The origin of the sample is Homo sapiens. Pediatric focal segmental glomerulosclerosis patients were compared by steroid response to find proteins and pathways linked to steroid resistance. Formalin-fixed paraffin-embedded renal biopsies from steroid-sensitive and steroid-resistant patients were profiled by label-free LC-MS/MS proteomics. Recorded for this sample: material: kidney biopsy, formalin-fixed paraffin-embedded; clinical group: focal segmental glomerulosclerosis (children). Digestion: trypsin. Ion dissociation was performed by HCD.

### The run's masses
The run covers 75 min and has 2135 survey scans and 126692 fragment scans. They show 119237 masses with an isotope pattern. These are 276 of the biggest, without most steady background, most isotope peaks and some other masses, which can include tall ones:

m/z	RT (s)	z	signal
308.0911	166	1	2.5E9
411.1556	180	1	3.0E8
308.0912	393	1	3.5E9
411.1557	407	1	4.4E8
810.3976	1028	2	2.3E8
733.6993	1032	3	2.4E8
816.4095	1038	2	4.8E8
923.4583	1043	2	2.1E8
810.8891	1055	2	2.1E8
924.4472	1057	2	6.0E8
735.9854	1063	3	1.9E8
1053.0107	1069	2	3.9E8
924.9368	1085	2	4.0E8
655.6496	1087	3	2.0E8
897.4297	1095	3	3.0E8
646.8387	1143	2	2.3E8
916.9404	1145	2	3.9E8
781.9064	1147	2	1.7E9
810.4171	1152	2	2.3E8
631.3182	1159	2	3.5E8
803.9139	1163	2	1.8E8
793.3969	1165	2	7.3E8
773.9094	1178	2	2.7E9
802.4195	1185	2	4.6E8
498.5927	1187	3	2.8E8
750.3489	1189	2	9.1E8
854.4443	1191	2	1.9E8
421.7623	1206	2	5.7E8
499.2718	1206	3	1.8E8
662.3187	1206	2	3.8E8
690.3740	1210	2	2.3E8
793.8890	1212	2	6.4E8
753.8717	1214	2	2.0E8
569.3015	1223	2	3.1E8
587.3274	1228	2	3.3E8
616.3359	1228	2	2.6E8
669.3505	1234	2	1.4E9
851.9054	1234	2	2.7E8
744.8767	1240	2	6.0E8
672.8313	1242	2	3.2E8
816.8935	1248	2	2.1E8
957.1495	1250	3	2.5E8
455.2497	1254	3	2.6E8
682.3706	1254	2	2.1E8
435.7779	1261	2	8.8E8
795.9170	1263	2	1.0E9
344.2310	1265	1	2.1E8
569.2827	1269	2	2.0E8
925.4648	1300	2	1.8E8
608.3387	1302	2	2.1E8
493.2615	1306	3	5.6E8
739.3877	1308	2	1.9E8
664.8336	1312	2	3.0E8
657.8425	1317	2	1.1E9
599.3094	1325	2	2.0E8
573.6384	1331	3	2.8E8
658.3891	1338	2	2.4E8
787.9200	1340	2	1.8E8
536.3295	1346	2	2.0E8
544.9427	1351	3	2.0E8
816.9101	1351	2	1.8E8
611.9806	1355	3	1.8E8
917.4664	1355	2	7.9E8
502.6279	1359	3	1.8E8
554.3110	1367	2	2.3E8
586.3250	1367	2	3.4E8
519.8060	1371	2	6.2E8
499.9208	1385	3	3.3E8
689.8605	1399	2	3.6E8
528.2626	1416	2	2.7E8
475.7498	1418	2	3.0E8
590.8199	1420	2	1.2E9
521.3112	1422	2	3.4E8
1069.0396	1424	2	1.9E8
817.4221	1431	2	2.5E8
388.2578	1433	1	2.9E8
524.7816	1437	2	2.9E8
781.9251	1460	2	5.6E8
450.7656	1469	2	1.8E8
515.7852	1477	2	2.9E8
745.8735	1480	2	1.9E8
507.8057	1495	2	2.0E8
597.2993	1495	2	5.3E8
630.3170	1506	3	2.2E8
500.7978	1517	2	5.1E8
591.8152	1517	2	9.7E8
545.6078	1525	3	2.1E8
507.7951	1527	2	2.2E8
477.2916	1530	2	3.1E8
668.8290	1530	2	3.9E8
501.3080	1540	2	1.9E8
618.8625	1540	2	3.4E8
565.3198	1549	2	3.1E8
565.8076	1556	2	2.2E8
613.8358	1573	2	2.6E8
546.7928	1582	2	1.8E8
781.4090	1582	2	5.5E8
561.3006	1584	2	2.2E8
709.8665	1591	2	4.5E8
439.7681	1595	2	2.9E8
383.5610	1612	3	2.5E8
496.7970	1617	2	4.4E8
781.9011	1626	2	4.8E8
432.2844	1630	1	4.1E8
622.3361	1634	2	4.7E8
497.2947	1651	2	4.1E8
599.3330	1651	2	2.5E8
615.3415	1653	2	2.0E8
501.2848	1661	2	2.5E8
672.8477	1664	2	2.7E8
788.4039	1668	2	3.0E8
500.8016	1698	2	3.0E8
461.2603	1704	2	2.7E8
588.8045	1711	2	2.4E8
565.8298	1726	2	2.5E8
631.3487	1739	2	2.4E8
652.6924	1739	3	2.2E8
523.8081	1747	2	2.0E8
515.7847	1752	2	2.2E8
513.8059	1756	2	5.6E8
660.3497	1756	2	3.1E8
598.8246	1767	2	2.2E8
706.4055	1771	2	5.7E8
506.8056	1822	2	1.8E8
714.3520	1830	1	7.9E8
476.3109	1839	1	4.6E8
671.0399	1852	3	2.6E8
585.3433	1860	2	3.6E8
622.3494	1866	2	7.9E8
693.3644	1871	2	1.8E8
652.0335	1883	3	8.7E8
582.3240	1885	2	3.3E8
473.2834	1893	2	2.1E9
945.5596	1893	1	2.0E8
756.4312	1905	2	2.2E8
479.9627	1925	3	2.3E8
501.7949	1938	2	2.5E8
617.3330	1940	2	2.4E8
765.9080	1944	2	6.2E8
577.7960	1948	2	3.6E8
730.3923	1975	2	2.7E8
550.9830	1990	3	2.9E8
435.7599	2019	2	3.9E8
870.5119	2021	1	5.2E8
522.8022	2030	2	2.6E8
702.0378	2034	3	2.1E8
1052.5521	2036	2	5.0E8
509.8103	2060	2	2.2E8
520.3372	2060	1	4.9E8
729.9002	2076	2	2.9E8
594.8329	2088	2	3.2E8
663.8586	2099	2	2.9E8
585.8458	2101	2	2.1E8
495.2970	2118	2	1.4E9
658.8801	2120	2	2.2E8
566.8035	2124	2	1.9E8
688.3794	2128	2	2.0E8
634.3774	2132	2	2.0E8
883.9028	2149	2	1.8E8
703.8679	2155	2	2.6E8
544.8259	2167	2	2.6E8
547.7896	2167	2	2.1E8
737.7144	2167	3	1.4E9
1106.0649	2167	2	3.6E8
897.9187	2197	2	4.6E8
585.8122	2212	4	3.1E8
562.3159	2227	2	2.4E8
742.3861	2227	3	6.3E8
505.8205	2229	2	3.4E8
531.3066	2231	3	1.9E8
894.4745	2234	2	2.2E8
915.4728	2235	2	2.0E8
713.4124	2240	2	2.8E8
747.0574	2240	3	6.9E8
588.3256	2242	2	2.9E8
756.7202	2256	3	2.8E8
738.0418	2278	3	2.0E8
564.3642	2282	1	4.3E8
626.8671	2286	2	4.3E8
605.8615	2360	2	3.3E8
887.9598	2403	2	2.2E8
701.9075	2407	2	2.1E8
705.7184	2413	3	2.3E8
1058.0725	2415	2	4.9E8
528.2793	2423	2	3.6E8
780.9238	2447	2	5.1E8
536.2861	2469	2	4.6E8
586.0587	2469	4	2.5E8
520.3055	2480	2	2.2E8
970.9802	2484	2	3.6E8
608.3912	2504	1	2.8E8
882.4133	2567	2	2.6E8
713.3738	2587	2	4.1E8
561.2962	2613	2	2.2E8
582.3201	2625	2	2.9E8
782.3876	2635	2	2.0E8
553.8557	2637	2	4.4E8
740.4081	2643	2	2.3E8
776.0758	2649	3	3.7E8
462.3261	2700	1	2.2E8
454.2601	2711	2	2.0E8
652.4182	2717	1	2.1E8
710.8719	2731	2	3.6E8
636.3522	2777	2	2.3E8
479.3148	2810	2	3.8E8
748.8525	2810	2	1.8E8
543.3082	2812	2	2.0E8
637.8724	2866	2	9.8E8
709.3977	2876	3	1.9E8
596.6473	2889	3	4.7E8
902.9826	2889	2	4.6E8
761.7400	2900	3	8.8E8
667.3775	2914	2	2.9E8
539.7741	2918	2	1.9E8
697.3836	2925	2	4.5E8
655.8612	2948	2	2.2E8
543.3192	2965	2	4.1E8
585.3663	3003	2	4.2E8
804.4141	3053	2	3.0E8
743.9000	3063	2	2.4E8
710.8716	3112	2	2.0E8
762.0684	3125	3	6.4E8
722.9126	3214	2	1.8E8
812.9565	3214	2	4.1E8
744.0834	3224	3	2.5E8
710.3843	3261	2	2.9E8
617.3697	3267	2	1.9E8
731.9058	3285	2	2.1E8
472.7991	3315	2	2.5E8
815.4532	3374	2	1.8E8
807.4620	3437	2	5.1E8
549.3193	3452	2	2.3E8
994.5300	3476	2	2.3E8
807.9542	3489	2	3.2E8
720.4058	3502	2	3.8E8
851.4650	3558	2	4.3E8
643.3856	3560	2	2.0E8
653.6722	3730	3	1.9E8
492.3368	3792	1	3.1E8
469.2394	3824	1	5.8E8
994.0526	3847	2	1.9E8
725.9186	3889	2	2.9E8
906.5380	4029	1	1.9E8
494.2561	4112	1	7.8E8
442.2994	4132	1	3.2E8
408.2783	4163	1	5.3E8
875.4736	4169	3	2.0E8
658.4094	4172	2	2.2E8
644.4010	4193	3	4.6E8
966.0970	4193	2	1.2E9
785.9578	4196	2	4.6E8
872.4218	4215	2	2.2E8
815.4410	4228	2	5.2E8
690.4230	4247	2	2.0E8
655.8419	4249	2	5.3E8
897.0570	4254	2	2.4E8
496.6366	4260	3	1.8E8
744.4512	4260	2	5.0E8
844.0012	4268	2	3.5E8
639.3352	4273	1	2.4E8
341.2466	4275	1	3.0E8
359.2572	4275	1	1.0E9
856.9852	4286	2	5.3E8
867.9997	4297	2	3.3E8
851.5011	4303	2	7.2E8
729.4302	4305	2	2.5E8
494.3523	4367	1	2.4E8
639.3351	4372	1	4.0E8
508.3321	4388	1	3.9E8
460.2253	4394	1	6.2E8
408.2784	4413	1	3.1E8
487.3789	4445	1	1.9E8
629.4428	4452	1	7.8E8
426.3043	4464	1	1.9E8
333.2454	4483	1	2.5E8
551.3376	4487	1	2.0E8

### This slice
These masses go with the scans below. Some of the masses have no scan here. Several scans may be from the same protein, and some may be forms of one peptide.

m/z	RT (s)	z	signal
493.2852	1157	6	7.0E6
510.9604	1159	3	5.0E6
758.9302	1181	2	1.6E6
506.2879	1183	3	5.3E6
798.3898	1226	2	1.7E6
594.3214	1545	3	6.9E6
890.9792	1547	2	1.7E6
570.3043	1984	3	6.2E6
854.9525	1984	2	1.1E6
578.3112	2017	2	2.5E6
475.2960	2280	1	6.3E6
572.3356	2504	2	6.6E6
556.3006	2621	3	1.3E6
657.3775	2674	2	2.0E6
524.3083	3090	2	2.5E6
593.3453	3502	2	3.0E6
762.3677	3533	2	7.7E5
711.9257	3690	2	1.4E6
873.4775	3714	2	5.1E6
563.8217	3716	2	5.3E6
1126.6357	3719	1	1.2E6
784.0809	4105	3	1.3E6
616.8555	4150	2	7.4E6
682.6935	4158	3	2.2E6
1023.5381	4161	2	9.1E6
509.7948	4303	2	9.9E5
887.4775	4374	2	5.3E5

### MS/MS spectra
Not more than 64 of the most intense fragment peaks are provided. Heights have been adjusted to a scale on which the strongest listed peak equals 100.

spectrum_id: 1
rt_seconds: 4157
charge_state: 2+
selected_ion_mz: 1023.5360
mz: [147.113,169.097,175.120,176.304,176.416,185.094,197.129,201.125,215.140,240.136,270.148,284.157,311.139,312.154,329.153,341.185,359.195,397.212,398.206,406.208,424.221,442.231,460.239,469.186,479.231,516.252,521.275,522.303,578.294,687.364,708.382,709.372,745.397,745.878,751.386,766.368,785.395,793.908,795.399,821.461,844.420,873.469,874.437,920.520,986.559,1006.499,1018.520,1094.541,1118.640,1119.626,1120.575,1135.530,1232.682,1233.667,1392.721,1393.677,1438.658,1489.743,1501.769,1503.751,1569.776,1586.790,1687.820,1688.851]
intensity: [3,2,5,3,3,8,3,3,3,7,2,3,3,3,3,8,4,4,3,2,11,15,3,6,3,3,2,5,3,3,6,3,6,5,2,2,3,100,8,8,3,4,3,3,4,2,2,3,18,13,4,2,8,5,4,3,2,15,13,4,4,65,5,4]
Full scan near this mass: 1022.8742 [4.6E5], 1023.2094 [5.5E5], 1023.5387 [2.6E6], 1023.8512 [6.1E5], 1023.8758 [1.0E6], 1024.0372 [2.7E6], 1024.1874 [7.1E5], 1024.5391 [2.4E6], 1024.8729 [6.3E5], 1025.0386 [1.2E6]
Top candidate: GSLTTPPC(cam)NPTVLWTVFR
Est. probability: 0.99
Source protein: Carbonic anhydrase 12 (CA12, O43570)
Marked peaks:
175.120  y1
197.129  LT-18 internal
201.125  SL internal
215.140  LT internal
240.136  b3-18
341.185  b4-18
359.195  b4
442.231  b5-18
460.239  b5
469.186  PPC(cam)N internal
522.303  y4
708.382  y5
745.397  y12^2+
785.395  y13-17^2+
793.908  y13^2+
821.461  y6
844.420  y14^2+
920.520  y7
1118.640  y9
1232.682  y10
1392.721  y11
1489.743  y12
1569.776  y13-17
1586.790  y13

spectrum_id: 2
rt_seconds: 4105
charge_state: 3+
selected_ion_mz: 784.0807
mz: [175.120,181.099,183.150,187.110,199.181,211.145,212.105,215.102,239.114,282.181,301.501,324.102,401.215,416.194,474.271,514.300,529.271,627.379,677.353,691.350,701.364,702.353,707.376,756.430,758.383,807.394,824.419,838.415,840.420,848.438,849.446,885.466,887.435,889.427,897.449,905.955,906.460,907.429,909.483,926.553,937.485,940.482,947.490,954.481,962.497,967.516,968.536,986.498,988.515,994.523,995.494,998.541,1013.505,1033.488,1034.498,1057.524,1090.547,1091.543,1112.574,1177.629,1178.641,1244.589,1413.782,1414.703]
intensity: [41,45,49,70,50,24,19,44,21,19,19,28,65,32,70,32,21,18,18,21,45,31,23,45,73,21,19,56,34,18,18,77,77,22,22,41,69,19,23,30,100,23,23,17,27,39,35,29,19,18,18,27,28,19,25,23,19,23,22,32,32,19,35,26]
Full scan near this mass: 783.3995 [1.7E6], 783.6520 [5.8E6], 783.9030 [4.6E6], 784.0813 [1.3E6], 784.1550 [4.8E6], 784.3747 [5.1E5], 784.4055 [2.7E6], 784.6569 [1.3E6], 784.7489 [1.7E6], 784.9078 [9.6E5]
Top candidate: YK(me)GQEAFVPGFNIEELLPER
Est. probability: 0.65
Alternative assignments: YKGQE(me)AFVPGFNIEELLPER (0.20)
The peaks do not settle the modification site.
Source protein: Carbonic anhydrase 12 (CA12, O43570)
Marked peaks, taking the likeliest candidate:
175.120  y1
401.215  y3
416.194  PGFN internal
514.300  y4
627.379  y5
691.350  b6
707.376  y12^2+
756.430  y6
838.415  b7
885.466  y7
909.483  a8
937.485  b8
994.523  y17^2+
998.541  y8
1091.543  b10
1112.574  y9

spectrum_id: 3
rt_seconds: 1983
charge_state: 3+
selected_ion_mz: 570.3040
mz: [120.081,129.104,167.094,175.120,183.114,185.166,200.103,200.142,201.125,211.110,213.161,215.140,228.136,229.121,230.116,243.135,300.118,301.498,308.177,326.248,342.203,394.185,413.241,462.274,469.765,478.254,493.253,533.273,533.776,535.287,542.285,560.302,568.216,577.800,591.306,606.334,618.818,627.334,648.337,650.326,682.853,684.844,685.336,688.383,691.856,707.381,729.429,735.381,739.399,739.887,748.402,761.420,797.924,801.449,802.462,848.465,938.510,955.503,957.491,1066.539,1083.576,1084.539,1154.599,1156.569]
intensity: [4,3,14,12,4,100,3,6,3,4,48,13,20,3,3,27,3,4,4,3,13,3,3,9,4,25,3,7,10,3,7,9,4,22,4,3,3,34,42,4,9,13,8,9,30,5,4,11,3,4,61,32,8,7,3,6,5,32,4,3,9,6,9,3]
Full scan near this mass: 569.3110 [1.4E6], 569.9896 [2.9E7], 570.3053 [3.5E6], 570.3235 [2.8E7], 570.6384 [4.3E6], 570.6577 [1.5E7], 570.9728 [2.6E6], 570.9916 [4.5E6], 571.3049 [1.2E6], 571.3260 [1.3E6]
Top candidate: LNLPSDMHIQGLQSR
Est. probability: 0.90
Source protein: Carbonic anhydrase 12 (CA12, O43570)
Marked peaks:
175.120  y1
200.142  a2
211.110  b2-17
228.136  b2
469.765  y8^2+
535.287  y9^2+
684.844  y12^2+
688.383  y6
938.510  y8

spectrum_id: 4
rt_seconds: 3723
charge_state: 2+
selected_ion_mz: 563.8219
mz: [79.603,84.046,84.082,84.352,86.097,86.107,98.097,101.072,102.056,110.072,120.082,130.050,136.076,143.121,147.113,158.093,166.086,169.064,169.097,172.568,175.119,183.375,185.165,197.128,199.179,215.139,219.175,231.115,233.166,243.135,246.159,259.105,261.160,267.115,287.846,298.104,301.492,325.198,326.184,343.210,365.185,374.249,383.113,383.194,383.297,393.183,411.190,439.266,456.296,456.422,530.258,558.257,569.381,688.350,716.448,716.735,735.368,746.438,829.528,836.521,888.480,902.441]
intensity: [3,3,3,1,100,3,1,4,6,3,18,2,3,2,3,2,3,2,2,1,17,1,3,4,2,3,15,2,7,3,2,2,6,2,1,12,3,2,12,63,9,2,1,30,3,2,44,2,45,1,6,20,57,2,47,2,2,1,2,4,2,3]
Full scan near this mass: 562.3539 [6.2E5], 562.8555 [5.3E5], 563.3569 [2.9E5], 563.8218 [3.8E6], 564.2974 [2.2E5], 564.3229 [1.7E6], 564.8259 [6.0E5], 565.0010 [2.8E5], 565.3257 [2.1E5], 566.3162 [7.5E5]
Top candidate: (pyro)-QGEIFLLPAR
Est. probability: 0.99
Source protein: 3-hydroxyanthranilate 3,4-dioxygenase (HAAO, P46952)
Marked peaks:
84.046  a1
86.097  imm(L/I)
101.072  imm(Q)
102.056  imm(E)
120.082  imm(F)
158.093  y1-17
169.064  b2
169.097  PA internal
175.119  y1
215.139  EI-28 internal
233.166  IF-28 internal
243.135  EI internal
246.159  y2
261.160  IF internal
298.104  b3
325.198  y3-18
326.184  y3-17
343.210  y3
383.194  a4
393.183  b4-18
411.190  b4
439.266  y4-17
456.296  y4
558.257  b5
569.381  y5
716.448  y6
829.528  y7

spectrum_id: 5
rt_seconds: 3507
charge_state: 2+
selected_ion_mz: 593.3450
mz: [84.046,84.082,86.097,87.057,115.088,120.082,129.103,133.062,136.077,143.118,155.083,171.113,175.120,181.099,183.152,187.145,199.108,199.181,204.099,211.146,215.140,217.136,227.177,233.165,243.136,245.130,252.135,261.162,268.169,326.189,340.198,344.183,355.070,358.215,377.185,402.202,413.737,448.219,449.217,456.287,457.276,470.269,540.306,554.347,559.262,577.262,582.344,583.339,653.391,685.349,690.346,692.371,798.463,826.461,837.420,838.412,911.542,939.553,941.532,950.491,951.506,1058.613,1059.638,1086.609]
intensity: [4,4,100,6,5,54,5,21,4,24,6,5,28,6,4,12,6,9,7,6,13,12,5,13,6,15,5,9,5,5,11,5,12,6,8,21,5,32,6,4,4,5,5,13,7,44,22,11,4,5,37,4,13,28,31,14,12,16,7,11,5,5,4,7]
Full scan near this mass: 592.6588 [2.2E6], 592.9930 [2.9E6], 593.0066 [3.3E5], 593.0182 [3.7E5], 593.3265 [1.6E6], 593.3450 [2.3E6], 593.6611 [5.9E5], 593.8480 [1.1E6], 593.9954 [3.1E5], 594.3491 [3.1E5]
Top candidate: TLETLLLPTAN
Est. probability: 0.70
Alternative assignments: none of these (0.30)
Source protein: Ras GTPase-activating-like protein IQGAP2 (IQGAP2, Q13576), if the peptide is right
Marked peaks:
84.046  imm(E-18)
86.097  imm(L/I)
87.057  imm(N)
133.062  y1
187.145  a2
204.099  y2
215.140  b2
344.183  b3
402.202  y4
540.306  b5-18
653.391  b6-18

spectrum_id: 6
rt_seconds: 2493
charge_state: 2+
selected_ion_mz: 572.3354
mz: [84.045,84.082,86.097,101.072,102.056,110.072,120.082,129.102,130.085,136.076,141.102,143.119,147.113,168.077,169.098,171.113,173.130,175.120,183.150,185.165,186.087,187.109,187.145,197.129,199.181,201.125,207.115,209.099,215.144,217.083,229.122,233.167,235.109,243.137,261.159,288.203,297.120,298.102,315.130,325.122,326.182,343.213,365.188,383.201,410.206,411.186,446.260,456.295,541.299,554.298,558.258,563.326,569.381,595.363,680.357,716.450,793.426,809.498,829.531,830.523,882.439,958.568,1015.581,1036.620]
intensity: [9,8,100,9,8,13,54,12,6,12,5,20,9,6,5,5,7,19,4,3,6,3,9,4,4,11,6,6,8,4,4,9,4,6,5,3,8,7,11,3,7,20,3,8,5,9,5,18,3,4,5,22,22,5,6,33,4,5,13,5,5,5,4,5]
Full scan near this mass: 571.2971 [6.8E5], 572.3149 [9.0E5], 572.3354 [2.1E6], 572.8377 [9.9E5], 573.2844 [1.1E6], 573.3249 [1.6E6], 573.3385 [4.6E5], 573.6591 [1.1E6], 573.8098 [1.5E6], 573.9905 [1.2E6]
Against scan 4, the neutral mass is about 17.03 Da heavier. Recurring here: scan 4's y1, y3, y4, y5, y6 and y7. Shifted by that mass: that scan's b2 to 186.087, b3 to 315.130.
Top candidate: QGEIFLLPAR
Est. probability: 0.99
Source protein: 3-hydroxyanthranilate 3,4-dioxygenase (HAAO, P46952)
Marked peaks:
84.045  imm(E-18)
86.097  imm(L/I)
101.072  a1
102.056  imm(E)
120.082  imm(F)
141.102  PA-28 internal
168.077  b2-18
169.098  PA internal
175.120  y1
186.087  b2
233.167  IF-28 internal
243.137  EI internal
261.159  IF internal
297.120  b3-18
298.102  b3-17
315.130  b3
326.182  y3-17
343.213  y3
410.206  b4-18
411.186  b4-17
456.295  y4
558.258  b5-17
563.326  parent-18^2+
569.381  y5
716.450  y6
829.531  y7
958.568  y8
1015.581  y9

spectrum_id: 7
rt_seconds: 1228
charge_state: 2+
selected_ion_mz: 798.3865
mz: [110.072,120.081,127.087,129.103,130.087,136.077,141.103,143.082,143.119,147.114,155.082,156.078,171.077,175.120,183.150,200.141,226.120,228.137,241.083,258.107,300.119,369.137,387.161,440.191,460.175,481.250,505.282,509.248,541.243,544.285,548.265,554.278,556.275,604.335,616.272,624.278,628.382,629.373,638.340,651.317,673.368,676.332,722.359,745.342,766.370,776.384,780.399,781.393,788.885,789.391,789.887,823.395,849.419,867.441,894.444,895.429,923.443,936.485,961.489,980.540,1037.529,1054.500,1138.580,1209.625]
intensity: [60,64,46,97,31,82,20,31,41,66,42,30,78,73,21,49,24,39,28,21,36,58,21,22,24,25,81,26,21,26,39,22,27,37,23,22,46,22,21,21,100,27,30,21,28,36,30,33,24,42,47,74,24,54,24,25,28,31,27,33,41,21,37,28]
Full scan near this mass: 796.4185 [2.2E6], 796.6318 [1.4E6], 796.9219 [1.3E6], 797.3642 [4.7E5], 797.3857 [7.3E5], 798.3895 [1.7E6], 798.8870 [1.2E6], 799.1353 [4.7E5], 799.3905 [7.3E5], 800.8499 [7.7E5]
Top candidate: EEQATTIFQSEQGK
Est. probability: 0.99
Source protein: Solute carrier family 12 member 3 (SLC12A3, P55017)
Marked peaks:
120.081  imm(F)
129.103  y1-18
130.087  y1-17
147.114  y1
241.083  b2-18
369.137  b3-18
548.265  y5
676.332  y6
789.391  parent-18^2+
789.887  parent-17^2+
823.395  y7
936.485  y8
1037.529  y9
1138.580  y10
1209.625  y11

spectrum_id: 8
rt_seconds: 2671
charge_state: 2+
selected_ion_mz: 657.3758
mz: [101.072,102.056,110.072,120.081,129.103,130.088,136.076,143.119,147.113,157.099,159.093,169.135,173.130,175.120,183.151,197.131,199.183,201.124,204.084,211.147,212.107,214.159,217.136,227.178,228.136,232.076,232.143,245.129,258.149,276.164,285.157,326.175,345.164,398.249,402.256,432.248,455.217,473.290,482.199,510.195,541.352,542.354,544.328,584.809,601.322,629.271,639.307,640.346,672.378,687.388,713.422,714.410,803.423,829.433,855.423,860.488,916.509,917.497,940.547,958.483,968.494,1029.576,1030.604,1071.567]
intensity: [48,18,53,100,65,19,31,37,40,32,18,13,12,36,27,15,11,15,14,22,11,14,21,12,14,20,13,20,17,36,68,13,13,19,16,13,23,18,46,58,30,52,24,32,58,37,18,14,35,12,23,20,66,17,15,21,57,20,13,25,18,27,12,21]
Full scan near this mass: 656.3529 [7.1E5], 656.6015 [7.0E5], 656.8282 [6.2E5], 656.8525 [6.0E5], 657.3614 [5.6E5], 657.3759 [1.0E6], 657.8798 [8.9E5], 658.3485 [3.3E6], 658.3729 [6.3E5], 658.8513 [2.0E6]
Top candidate: GVQILMQAAGLGR
Est. probability: 0.99
Source protein: Solute carrier family 12 member 3 (SLC12A3, P55017)
Marked peaks:
101.072  imm(Q)
129.103  a2
157.099  b2
175.120  y1
228.136  GLG internal
232.143  y2
285.157  b3
398.249  b4
402.256  y4
473.290  y5
544.328  y6
672.378  y7
803.423  y8
916.509  y9
1029.576  y10
Probable second peptide in the scan: FPLEDIPLDEK, 2+, precursor 658.35. Ions: y1 147.113, b2 245.129, y5 601.322, y6 714.410, y7 829.433, y8 958.483, y9 1071.567

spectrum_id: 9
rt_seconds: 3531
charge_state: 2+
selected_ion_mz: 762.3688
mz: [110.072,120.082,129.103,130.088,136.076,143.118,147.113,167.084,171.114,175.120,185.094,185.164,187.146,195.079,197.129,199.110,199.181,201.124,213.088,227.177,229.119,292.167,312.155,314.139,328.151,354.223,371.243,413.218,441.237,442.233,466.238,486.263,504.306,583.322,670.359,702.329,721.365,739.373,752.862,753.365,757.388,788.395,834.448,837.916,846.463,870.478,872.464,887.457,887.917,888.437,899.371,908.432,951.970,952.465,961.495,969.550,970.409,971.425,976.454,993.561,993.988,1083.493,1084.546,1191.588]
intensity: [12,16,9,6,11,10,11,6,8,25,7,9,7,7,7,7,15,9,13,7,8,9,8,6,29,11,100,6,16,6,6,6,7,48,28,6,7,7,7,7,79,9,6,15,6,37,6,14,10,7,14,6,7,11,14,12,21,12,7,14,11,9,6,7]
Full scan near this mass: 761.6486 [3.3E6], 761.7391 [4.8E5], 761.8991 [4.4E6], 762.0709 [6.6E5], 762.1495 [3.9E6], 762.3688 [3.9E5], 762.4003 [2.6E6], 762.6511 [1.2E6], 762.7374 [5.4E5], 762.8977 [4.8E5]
Top candidate: (fo)-GLELIASENFC(cam)SR
Est. probability: 0.85
Alternative assignments: none of these (0.15)
Source protein: Serine hydroxymethyltransferase, mitochondrial (SHMT2, P34897)
Marked peaks:
120.082  imm(F)
171.114  a2
175.120  y1
199.110  b2
328.151  b3
441.237  b4
753.365  parent-18^2+
899.371  y7
970.409  y8
1083.493  y9
1084.546  b10-18

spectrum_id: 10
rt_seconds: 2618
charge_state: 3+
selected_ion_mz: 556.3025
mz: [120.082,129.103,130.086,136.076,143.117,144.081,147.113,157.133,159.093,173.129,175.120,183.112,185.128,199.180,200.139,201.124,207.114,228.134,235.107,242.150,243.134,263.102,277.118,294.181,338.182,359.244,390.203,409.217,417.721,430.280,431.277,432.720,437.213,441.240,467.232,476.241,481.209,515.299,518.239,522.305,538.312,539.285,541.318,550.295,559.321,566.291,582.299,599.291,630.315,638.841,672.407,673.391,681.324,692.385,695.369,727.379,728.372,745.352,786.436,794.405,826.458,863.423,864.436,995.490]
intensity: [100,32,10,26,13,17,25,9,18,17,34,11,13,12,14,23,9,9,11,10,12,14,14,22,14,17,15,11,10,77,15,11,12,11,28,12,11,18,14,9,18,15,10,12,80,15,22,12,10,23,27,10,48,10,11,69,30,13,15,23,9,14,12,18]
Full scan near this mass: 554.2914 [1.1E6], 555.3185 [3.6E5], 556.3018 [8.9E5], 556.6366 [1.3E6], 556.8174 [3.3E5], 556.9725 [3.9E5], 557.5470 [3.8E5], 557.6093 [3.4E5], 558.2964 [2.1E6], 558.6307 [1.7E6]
Top candidate: SIHEVDISNLEAALR
Est. probability: 0.99
Source protein: Pleckstrin homology domain-containing family A member 6 (PLEKHA6, Q9Y2H5)
Marked peaks:
173.129  a2
175.120  y1
183.112  b2-18
201.124  b2
338.182  b3
359.244  y3
430.280  y4
467.232  b4
481.209  HEVD internal
541.318  y5-18
550.295  parent-18^3+
559.321  y5
566.291  b5
672.407  y6
681.324  b6
786.436  y7
794.405  b7
863.423  b8-18
995.490  b9

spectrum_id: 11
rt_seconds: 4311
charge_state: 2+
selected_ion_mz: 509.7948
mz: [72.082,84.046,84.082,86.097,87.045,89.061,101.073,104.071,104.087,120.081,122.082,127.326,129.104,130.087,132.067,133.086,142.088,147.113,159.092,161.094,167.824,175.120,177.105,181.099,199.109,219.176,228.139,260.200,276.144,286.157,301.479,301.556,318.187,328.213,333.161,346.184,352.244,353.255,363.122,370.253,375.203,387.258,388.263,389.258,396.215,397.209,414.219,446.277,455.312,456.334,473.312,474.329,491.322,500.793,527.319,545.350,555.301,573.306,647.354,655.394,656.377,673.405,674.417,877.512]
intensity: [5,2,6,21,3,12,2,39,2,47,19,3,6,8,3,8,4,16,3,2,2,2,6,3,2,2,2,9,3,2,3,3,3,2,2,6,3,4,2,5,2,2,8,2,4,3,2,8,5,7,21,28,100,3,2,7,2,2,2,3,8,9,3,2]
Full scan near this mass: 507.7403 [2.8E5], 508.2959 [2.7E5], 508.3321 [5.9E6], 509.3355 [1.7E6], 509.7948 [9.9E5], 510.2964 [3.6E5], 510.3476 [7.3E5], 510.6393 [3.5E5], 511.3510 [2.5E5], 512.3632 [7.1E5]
Top candidate: (fo)-LGFQVWLK
Est. probability: 0.90
Source protein: Transgelin (TAGLN, Q01995)
Marked peaks:
72.082  imm(V)
84.046  imm(Q-17)
84.082  imm(K-17)
86.097  imm(L/I)
101.073  imm(Q)
120.081  imm(F)
129.104  y1-18
130.087  y1-17
142.088  b1
147.113  y1
159.092  imm(W)
181.099  b2-18
199.109  b2
260.200  y2
318.187  a3
346.184  b3
375.203  FQV internal
414.219  QVW internal
446.277  y3
500.793  parent-18^2+
545.350  y4
555.301  b5-18
573.306  b5
656.377  y5-17
673.405  y5
877.512  y7

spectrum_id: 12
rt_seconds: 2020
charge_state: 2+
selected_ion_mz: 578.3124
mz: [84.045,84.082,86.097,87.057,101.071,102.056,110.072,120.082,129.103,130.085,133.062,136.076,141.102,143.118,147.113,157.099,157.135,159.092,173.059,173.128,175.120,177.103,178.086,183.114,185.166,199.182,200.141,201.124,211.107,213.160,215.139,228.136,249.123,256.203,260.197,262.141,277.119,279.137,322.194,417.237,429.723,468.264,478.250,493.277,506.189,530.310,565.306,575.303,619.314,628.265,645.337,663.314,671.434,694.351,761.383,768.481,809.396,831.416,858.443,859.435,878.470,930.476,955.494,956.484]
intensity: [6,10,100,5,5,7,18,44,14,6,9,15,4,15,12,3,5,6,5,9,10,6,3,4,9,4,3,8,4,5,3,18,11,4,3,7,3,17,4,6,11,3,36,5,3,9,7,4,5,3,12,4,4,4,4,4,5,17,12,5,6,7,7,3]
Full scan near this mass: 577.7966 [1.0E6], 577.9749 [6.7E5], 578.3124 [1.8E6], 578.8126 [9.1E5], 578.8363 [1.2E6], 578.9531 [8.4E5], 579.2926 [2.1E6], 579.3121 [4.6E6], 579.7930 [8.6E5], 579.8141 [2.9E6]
Top candidate: ISPPWALEDK
Est. probability: 0.99
Source protein: Pleckstrin homology domain-containing family A member 6 (PLEKHA6, Q9Y2H5)
Marked peaks:
84.045  imm(E-18)
84.082  imm(K-17)
86.097  imm(L/I)
102.056  imm(E)
129.103  y1-18
130.085  y1-17
147.113  y1
159.092  imm(W)
173.128  a2
183.114  b2-18
201.124  b2
262.141  y2
429.723  y7^2+
468.264  PWAL internal
478.250  y8^2+
575.303  y5
761.383  y6
858.443  y7
955.494  y8

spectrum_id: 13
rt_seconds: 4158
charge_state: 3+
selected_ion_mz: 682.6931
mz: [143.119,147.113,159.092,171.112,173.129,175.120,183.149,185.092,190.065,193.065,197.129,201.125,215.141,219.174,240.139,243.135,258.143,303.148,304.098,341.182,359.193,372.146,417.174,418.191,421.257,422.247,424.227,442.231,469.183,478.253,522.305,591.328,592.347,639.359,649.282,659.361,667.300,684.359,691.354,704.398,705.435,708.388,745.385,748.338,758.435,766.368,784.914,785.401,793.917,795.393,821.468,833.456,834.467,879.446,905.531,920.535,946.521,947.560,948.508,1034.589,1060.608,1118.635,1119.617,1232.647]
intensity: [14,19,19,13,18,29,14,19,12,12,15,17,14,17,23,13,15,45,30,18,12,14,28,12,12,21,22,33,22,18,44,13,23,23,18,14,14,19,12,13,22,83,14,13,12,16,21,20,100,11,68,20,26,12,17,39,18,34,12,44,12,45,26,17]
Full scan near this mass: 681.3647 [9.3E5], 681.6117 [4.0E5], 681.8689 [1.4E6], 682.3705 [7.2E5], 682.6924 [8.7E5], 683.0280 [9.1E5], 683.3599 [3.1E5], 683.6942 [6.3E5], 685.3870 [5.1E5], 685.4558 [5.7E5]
Same neutral mass as scan 1, in a different charge state and at about the same time. The peaks in common include that scan's y1, y4, y5, y6, y7, y9, y12^2+ and y13^2+.
Top candidate: GSLTTPPC(cam)NPTVLWTVFR
Est. probability: 0.99
Source protein: Carbonic anhydrase 12 (CA12, O43570)
Marked peaks:
159.092  imm(W)
173.129  SL-28 internal
175.120  y1
197.129  LT-18 internal
201.125  SL internal
215.141  LT internal
240.139  b3-18
258.143  b3
341.182  b4-18
359.193  b4
421.257  y3
442.231  b5-18
522.305  y4
691.354  y5-17
708.388  y5
745.385  y12^2+
784.914  y13-18^2+
785.401  y13-17^2+
793.917  y13^2+
821.468  y6
920.535  y7
1118.635  y9

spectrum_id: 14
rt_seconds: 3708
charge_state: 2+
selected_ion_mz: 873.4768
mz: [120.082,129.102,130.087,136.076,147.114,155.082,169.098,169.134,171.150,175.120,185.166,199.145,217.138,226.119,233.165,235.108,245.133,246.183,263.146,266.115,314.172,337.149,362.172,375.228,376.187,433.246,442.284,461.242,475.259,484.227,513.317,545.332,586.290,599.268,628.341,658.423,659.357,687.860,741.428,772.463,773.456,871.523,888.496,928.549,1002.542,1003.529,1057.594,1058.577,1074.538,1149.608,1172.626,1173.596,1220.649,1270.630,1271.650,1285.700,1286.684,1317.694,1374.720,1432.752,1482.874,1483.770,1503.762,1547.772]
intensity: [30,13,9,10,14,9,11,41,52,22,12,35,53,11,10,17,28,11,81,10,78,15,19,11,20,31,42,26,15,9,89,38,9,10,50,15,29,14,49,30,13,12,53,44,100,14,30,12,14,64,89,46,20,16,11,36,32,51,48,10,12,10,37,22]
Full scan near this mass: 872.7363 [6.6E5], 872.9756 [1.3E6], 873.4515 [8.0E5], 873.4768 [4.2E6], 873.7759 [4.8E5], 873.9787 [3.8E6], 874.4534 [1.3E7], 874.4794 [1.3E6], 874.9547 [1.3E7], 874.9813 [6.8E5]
Top candidate: VVDFIDEGVNIGLEVK
Est. probability: 0.99
Source protein: Serine hydroxymethyltransferase, mitochondrial (SHMT2, P34897)
Marked peaks:
120.082  imm(F)
129.102  y1-18
130.087  y1-17
147.114  y1
171.150  a2
199.145  b2
246.183  y2
314.172  b3
362.172  VDF internal
375.228  y3
376.187  DFI internal
433.246  a4
461.242  b4
475.259  VDFI internal
545.332  y5
658.423  y6
772.463  y7
871.523  y8
928.549  y9
1057.594  y10
1172.626  y11
1285.700  y12
1432.752  y13

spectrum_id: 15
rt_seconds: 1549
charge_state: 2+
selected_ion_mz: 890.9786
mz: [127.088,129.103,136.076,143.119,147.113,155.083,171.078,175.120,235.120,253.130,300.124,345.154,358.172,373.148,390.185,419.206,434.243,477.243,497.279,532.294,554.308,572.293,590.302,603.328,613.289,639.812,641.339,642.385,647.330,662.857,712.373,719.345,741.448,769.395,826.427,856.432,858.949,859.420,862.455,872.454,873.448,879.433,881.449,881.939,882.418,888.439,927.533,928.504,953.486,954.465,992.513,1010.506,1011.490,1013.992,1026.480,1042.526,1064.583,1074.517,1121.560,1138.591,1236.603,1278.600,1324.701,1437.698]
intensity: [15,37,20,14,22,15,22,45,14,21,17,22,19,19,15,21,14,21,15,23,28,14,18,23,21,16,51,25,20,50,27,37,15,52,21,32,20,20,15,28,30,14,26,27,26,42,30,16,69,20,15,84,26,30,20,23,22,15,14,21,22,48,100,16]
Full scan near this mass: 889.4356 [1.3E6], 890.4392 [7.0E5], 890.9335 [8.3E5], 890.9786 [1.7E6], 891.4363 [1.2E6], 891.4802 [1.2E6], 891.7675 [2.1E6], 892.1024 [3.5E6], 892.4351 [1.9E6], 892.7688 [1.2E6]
Top candidate: AASAGVPYHGEVPVSLAR
Est. probability: 0.90
Source protein: Spectrin beta chain, non-erythrocytic 2 (SPTBN2, O15020)
Marked peaks:
136.076  imm(Y)
175.120  y1
358.172  b5
642.385  y6
662.857  y12^2+
741.448  y7
927.533  y9
1064.583  y10
1236.603  b13
1324.701  y12

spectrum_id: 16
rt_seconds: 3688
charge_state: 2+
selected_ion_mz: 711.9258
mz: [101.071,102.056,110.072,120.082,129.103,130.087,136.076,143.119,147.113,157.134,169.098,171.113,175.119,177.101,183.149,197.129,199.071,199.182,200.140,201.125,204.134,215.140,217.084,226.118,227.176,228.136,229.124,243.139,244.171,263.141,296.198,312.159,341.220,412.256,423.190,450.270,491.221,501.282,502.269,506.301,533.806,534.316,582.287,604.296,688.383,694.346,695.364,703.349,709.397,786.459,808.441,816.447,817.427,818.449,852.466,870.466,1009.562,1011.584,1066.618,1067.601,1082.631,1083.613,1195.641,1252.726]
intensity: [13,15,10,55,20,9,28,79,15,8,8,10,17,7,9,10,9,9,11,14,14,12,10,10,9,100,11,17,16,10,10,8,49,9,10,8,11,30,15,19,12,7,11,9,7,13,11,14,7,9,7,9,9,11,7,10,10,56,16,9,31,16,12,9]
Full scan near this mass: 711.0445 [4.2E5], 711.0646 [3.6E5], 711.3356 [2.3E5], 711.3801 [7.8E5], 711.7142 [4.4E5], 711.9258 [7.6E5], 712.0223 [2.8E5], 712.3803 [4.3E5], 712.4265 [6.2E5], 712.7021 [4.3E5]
Top candidate: (cam)-LGIAPQIQDLLGK
Est. probability: 0.85
Alternative assignments: none of these (0.15)
Source protein: Ras GTPase-activating-like protein IQGAP2 (IQGAP2, Q13576)
Marked peaks:
101.071  imm(Q)
129.103  y1-18
130.087  y1-17
143.119  a1
147.113  y1
169.098  AP internal
171.113  b1
199.182  LL-28 internal
200.140  a2
204.134  y2
226.118  PQ internal
227.176  LL internal
228.136  b2
341.220  b3
412.256  b4
506.301  y9^2+
582.287  PQIQD internal
1011.584  y9
1082.631  y10
1252.726  y12

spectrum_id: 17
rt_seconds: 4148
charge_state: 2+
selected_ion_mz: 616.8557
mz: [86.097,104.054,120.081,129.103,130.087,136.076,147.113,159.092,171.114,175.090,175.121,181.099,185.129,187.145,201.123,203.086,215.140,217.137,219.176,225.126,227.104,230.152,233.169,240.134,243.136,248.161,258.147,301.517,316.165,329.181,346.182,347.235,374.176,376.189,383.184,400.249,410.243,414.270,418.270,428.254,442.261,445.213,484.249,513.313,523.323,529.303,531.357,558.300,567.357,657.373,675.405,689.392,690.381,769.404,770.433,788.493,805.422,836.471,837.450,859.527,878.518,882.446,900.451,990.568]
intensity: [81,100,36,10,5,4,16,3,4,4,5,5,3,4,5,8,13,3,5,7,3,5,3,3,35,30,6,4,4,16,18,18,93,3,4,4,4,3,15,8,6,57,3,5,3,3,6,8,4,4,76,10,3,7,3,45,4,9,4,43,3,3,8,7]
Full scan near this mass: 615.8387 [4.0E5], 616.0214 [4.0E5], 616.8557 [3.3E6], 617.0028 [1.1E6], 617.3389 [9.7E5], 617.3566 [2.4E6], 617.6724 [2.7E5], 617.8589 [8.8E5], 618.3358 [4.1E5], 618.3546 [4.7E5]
Top candidate: (fo)-TLMALGSLAVTK
Est. probability: 0.90
Source protein: Transgelin (TAGLN, Q01995)
Marked peaks:
86.097  imm(L/I)
104.054  imm(M)
129.103  y1-18
130.087  y1-17
147.113  y1
171.114  LG internal
175.090  MA-28 internal
185.129  AL internal
201.123  SL internal
203.086  MA internal
215.140  a2
225.126  b2-18
230.152  y2-18
240.134  LGS-18 internal
243.136  b2
248.161  y2
258.147  LGS internal
329.181  ALGS internal
346.182  a3
347.235  y3
374.176  b3
418.270  y4
445.213  b4
531.357  y5
558.300  b5
675.405  y7
788.493  y8
859.527  y9
990.568  y10

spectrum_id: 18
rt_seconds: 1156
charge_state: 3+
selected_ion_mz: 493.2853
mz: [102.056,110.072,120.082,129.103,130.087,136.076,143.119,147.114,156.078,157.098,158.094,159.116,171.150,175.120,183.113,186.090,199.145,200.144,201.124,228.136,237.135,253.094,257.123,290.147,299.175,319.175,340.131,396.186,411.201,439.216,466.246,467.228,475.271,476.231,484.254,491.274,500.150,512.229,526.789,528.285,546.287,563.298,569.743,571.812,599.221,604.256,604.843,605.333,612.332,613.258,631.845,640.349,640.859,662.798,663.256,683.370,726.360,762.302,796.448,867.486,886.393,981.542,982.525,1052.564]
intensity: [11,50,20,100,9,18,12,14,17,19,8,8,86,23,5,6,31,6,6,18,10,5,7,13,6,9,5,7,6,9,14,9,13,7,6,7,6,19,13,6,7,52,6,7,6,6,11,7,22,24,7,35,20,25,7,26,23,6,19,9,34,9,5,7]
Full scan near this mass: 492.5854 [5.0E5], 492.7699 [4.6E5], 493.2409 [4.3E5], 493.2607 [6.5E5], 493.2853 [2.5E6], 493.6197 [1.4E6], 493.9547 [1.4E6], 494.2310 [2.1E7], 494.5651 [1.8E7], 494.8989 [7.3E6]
Top candidate: unknown

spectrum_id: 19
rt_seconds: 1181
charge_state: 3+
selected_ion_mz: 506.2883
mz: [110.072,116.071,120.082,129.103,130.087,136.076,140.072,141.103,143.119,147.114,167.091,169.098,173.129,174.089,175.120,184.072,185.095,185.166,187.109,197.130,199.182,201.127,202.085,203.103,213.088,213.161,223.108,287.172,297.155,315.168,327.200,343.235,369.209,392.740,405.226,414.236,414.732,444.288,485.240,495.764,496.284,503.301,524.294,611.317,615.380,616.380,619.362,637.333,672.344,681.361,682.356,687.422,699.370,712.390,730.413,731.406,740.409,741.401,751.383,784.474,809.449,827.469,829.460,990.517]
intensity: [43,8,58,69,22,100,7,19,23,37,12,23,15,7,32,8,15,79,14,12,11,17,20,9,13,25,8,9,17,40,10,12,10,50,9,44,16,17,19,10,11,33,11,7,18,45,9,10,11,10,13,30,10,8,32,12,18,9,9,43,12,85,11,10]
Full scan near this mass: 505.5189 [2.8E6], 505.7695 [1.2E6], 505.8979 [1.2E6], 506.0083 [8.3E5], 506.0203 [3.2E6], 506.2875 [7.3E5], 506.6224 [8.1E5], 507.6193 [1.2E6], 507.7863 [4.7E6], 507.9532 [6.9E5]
Top candidate: LVNSLYPDGSKPVK
Est. probability: 0.99
Source protein: Transgelin (TAGLN, Q01995)
Marked peaks:
129.103  y1-18
130.087  y1-17
136.076  imm(Y)
147.114  y1
185.166  a2
213.161  b2
297.155  NSL-18 internal
315.168  NSL internal
327.200  b3
343.235  y3
405.226  y8-18^2+
414.236  b4
485.240  PDGSK internal
495.764  y9^2+
615.380  y6
712.390  y7-18
730.413  y7
809.449  y8-18
827.469  y8
990.517  y9

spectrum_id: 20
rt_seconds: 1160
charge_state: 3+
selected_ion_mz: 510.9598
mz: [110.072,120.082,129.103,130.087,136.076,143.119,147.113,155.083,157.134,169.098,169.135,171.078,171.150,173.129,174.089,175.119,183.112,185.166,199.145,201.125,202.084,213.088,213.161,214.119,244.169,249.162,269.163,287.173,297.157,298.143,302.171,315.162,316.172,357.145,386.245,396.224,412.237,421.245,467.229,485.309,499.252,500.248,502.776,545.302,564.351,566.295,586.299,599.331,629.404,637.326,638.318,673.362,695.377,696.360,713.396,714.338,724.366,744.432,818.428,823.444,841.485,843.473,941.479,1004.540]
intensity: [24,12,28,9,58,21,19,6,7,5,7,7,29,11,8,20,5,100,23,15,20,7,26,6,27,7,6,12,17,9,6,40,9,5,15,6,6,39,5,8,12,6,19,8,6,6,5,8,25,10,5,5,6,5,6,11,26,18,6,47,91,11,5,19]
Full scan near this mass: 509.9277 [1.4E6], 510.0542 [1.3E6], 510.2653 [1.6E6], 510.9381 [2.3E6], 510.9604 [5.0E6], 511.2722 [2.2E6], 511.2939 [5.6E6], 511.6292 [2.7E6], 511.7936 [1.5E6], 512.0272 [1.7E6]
Top candidate: LVNSLYPDGSK(me)PVK
Est. probability: 0.35
Alternative assignments: none of these (0.65)
Source protein: Transgelin (TAGLN, Q01995), if the peptide is right
Marked peaks:
129.103  y1-18
130.087  y1-17
136.076  imm(Y)
147.113  y1
173.129  SL-28 internal
174.089  NS-28 internal
183.112  SL-18 internal
185.166  a2
201.125  SL internal
202.084  NS internal
213.088  PD internal
213.161  b2
214.119  VN internal
269.163  GSK(me)-18 internal
287.173  GSK(me) internal
357.145  PDGS internal
396.224  b4-18
412.237  y8-18^2+
421.245  y8^2+
499.252  PDGSK(me) internal
502.776  y9^2+
586.299  b11-17^2+
629.404  y6
673.362  b6-17
744.432  y7
841.485  y8
941.479  b9-18
1004.540  y9

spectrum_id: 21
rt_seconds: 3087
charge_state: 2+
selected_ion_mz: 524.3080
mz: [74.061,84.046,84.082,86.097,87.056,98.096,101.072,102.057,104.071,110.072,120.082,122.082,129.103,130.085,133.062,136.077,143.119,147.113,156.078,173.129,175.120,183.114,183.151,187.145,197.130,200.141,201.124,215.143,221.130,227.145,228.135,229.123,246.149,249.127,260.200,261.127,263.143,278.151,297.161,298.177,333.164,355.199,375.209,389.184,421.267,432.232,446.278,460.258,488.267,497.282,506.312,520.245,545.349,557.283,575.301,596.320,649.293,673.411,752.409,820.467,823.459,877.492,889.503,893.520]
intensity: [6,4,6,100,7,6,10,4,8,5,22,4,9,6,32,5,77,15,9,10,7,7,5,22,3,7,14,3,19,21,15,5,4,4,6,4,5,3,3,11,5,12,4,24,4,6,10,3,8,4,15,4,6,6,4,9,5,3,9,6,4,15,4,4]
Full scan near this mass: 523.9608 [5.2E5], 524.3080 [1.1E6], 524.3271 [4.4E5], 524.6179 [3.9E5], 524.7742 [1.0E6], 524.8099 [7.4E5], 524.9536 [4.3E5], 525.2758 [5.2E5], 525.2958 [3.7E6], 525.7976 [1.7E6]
Relative to scan 11, this peptide measures about 29.03 Da heavier. Recurring here: scan 11's y1, y2, y3, y4, y5 and y7. Shifted by that mass: scan 11's b2 to 228.135, b3 to 375.209.
Top candidate: (cam)-LGFQVWLK
Est. probability: 0.85
Alternative assignments: none of these (0.15)
Source protein: Transgelin (TAGLN, Q01995)
Marked peaks:
84.046  imm(Q-17)
84.082  imm(K-17)
86.097  imm(L/I)
101.072  imm(Q)
120.082  imm(F)
129.103  y1-18
130.085  y1-17
143.119  a1
147.113  y1
200.141  a2
228.135  b2
260.200  y2
375.209  b3
446.278  y3
545.349  y4
673.411  y5
820.467  y6
877.492  y7

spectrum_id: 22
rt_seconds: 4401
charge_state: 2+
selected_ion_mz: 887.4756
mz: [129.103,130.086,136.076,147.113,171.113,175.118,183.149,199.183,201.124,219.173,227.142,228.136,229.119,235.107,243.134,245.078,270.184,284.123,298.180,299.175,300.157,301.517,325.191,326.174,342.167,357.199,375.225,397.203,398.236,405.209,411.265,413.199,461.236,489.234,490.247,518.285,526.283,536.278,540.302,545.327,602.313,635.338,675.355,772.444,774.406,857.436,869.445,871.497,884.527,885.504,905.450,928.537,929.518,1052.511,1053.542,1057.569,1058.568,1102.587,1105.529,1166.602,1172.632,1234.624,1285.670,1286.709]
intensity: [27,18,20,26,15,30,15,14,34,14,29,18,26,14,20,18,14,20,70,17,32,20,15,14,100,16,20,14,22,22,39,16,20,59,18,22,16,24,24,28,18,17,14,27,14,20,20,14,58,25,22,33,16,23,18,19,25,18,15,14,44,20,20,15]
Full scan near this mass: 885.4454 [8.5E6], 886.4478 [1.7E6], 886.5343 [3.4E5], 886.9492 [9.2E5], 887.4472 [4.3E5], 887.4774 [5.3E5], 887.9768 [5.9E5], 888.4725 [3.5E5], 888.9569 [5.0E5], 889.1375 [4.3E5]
Against scan 14, this peptide measures about 28.00 Da heavier. Recurring here: that scan's y1, y3, y5, y7, y9 and y11. Moved by the same mass: scan 14's b2 to 227.142, b3 to 342.167, b4 to 489.234.
Top candidate: (fo)-VVDFIDEGVNIGLEVK
Est. probability: 0.90
Source protein: Serine hydroxymethyltransferase, mitochondrial (SHMT2, P34897)
Marked peaks:
129.103  y1-18
130.086  y1-17
147.113  y1
227.142  b2
300.157  GLE internal
342.167  b3
375.225  y3
398.236  NIGL internal
461.236  a4
489.234  b4
545.327  y5
602.313  b5
772.444  y7
774.406  y14^2+
928.537  y9
1057.569  y10
1058.568  y10 13C
1172.632  y11

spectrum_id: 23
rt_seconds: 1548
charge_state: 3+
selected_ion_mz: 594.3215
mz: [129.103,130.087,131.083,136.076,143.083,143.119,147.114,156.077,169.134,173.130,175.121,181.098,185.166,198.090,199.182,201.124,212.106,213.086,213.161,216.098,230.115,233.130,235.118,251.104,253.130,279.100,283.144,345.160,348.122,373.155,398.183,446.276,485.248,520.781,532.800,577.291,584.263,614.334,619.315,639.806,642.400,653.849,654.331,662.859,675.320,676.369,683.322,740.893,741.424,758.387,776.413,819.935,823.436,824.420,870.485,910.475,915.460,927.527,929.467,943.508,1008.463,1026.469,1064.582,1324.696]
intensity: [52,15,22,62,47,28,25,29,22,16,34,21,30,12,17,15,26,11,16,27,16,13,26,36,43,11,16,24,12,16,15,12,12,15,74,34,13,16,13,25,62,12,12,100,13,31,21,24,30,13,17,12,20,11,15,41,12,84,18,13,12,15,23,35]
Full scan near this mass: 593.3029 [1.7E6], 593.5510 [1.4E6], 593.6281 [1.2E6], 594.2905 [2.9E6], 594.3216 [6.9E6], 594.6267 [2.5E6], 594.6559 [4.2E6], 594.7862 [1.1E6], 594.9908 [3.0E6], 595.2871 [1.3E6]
Same neutral mass as scan 15, at another charge and at about the same time. Shared peaks include scan 15's y1, y6, y9, y10, y12 and y12^2+.
Top candidate: AASAGVPYHGEVPVSLAR
Est. probability: 0.99
Source protein: Spectrin beta chain, non-erythrocytic 2 (SPTBN2, O15020)
Marked peaks:
136.076  imm(Y)
143.083  b2
173.130  SL-28 internal
175.121  y1
198.090  SAG-18 internal
201.124  SL internal
212.106  b3-18
216.098  SAG internal
230.115  b3
283.144  b4-18
398.183  PYH internal
446.276  y4
532.800  y10^2+
614.334  y11^2+
642.400  y6
653.849  y12-18^2+
654.331  y12-17^2+
662.859  y12^2+
683.322  PYHGEV internal
740.893  y14^2+
776.413  y15^2+
819.935  y16^2+
927.527  y9
1064.582  y10
1324.696  y12

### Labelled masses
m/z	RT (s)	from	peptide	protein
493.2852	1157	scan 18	unlabelled	-
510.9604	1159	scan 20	LVNSLYPDGSK(me)PVK (only a guess)	TAGLN, if the peptide is right
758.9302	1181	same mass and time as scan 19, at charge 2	LVNSLYPDGSKPVK	TAGLN
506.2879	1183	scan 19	LVNSLYPDGSKPVK	TAGLN
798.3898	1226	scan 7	EEQATTIFQSEQGK	SLC12A3
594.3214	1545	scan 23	AASAGVPYHGEVPVSLAR	SPTBN2
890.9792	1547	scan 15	AASAGVPYHGEVPVSLAR	SPTBN2
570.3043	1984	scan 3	LNLPSDMHIQGLQSR	CA12
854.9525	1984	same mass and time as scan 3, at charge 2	LNLPSDMHIQGLQSR	CA12
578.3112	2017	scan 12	ISPPWALEDK	PLEKHA6
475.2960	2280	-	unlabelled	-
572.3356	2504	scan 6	QGEIFLLPAR	HAAO
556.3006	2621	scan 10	SIHEVDISNLEAALR	PLEKHA6
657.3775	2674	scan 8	GVQILMQAAGLGR	SLC12A3
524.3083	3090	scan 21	(cam)-LGFQVWLK	TAGLN
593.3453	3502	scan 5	TLETLLLPTAN (uncertain)	IQGAP2, if the peptide is right
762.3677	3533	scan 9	(fo)-GLELIASENFC(cam)SR	SHMT2
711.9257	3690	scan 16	(cam)-LGIAPQIQDLLGK	IQGAP2
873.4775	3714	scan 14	VVDFIDEGVNIGLEVK	SHMT2
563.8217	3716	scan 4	(pyro)-QGEIFLLPAR	HAAO
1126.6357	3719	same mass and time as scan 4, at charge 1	(pyro)-QGEIFLLPAR	HAAO
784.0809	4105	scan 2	YK(me)GQEAFVPGFNIEELLPER (site uncertain)	CA12
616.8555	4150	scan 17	(fo)-TLMALGSLAVTK	TAGLN
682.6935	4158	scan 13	GSLTTPPC(cam)NPTVLWTVFR	CA12
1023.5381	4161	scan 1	GSLTTPPC(cam)NPTVLWTVFR	CA12
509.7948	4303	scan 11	(fo)-LGFQVWLK	TAGLN
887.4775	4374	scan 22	(fo)-VVDFIDEGVNIGLEVK	SHMT2

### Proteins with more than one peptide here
- Scans 1, 2, 3 and 13: 3 peptides of Carbonic anhydrase 12 (CA12, O43570). These scans cover residues 98-112, 195-214 and 223-240 of its 354 residues.
- Scans 7 and 8: 2 peptides of Solute carrier family 12 member 3 (SLC12A3, P55017). These scans cover residues 720-732 and 815-828 of its 1021 residues.
- Scans 9, 14 and 22: 2 peptides of Serine hydroxymethyltransferase, mitochondrial (SHMT2, P34897). These scans cover residues 70-82 and 444-459 of its 504 residues.
- Scans 10 and 12: 2 peptides of Pleckstrin homology domain-containing family A member 6 (PLEKHA6, Q9Y2H5). These scans cover residues 383-392 and 867-881 of its 1048 residues.
- Scans 11, 17, 19 and 21: 3 peptides of Transgelin (TAGLN, Q01995). These scans cover residues 50-57, 65-78 and 129-140 of its 201 residues. Scan 20 may belong here too.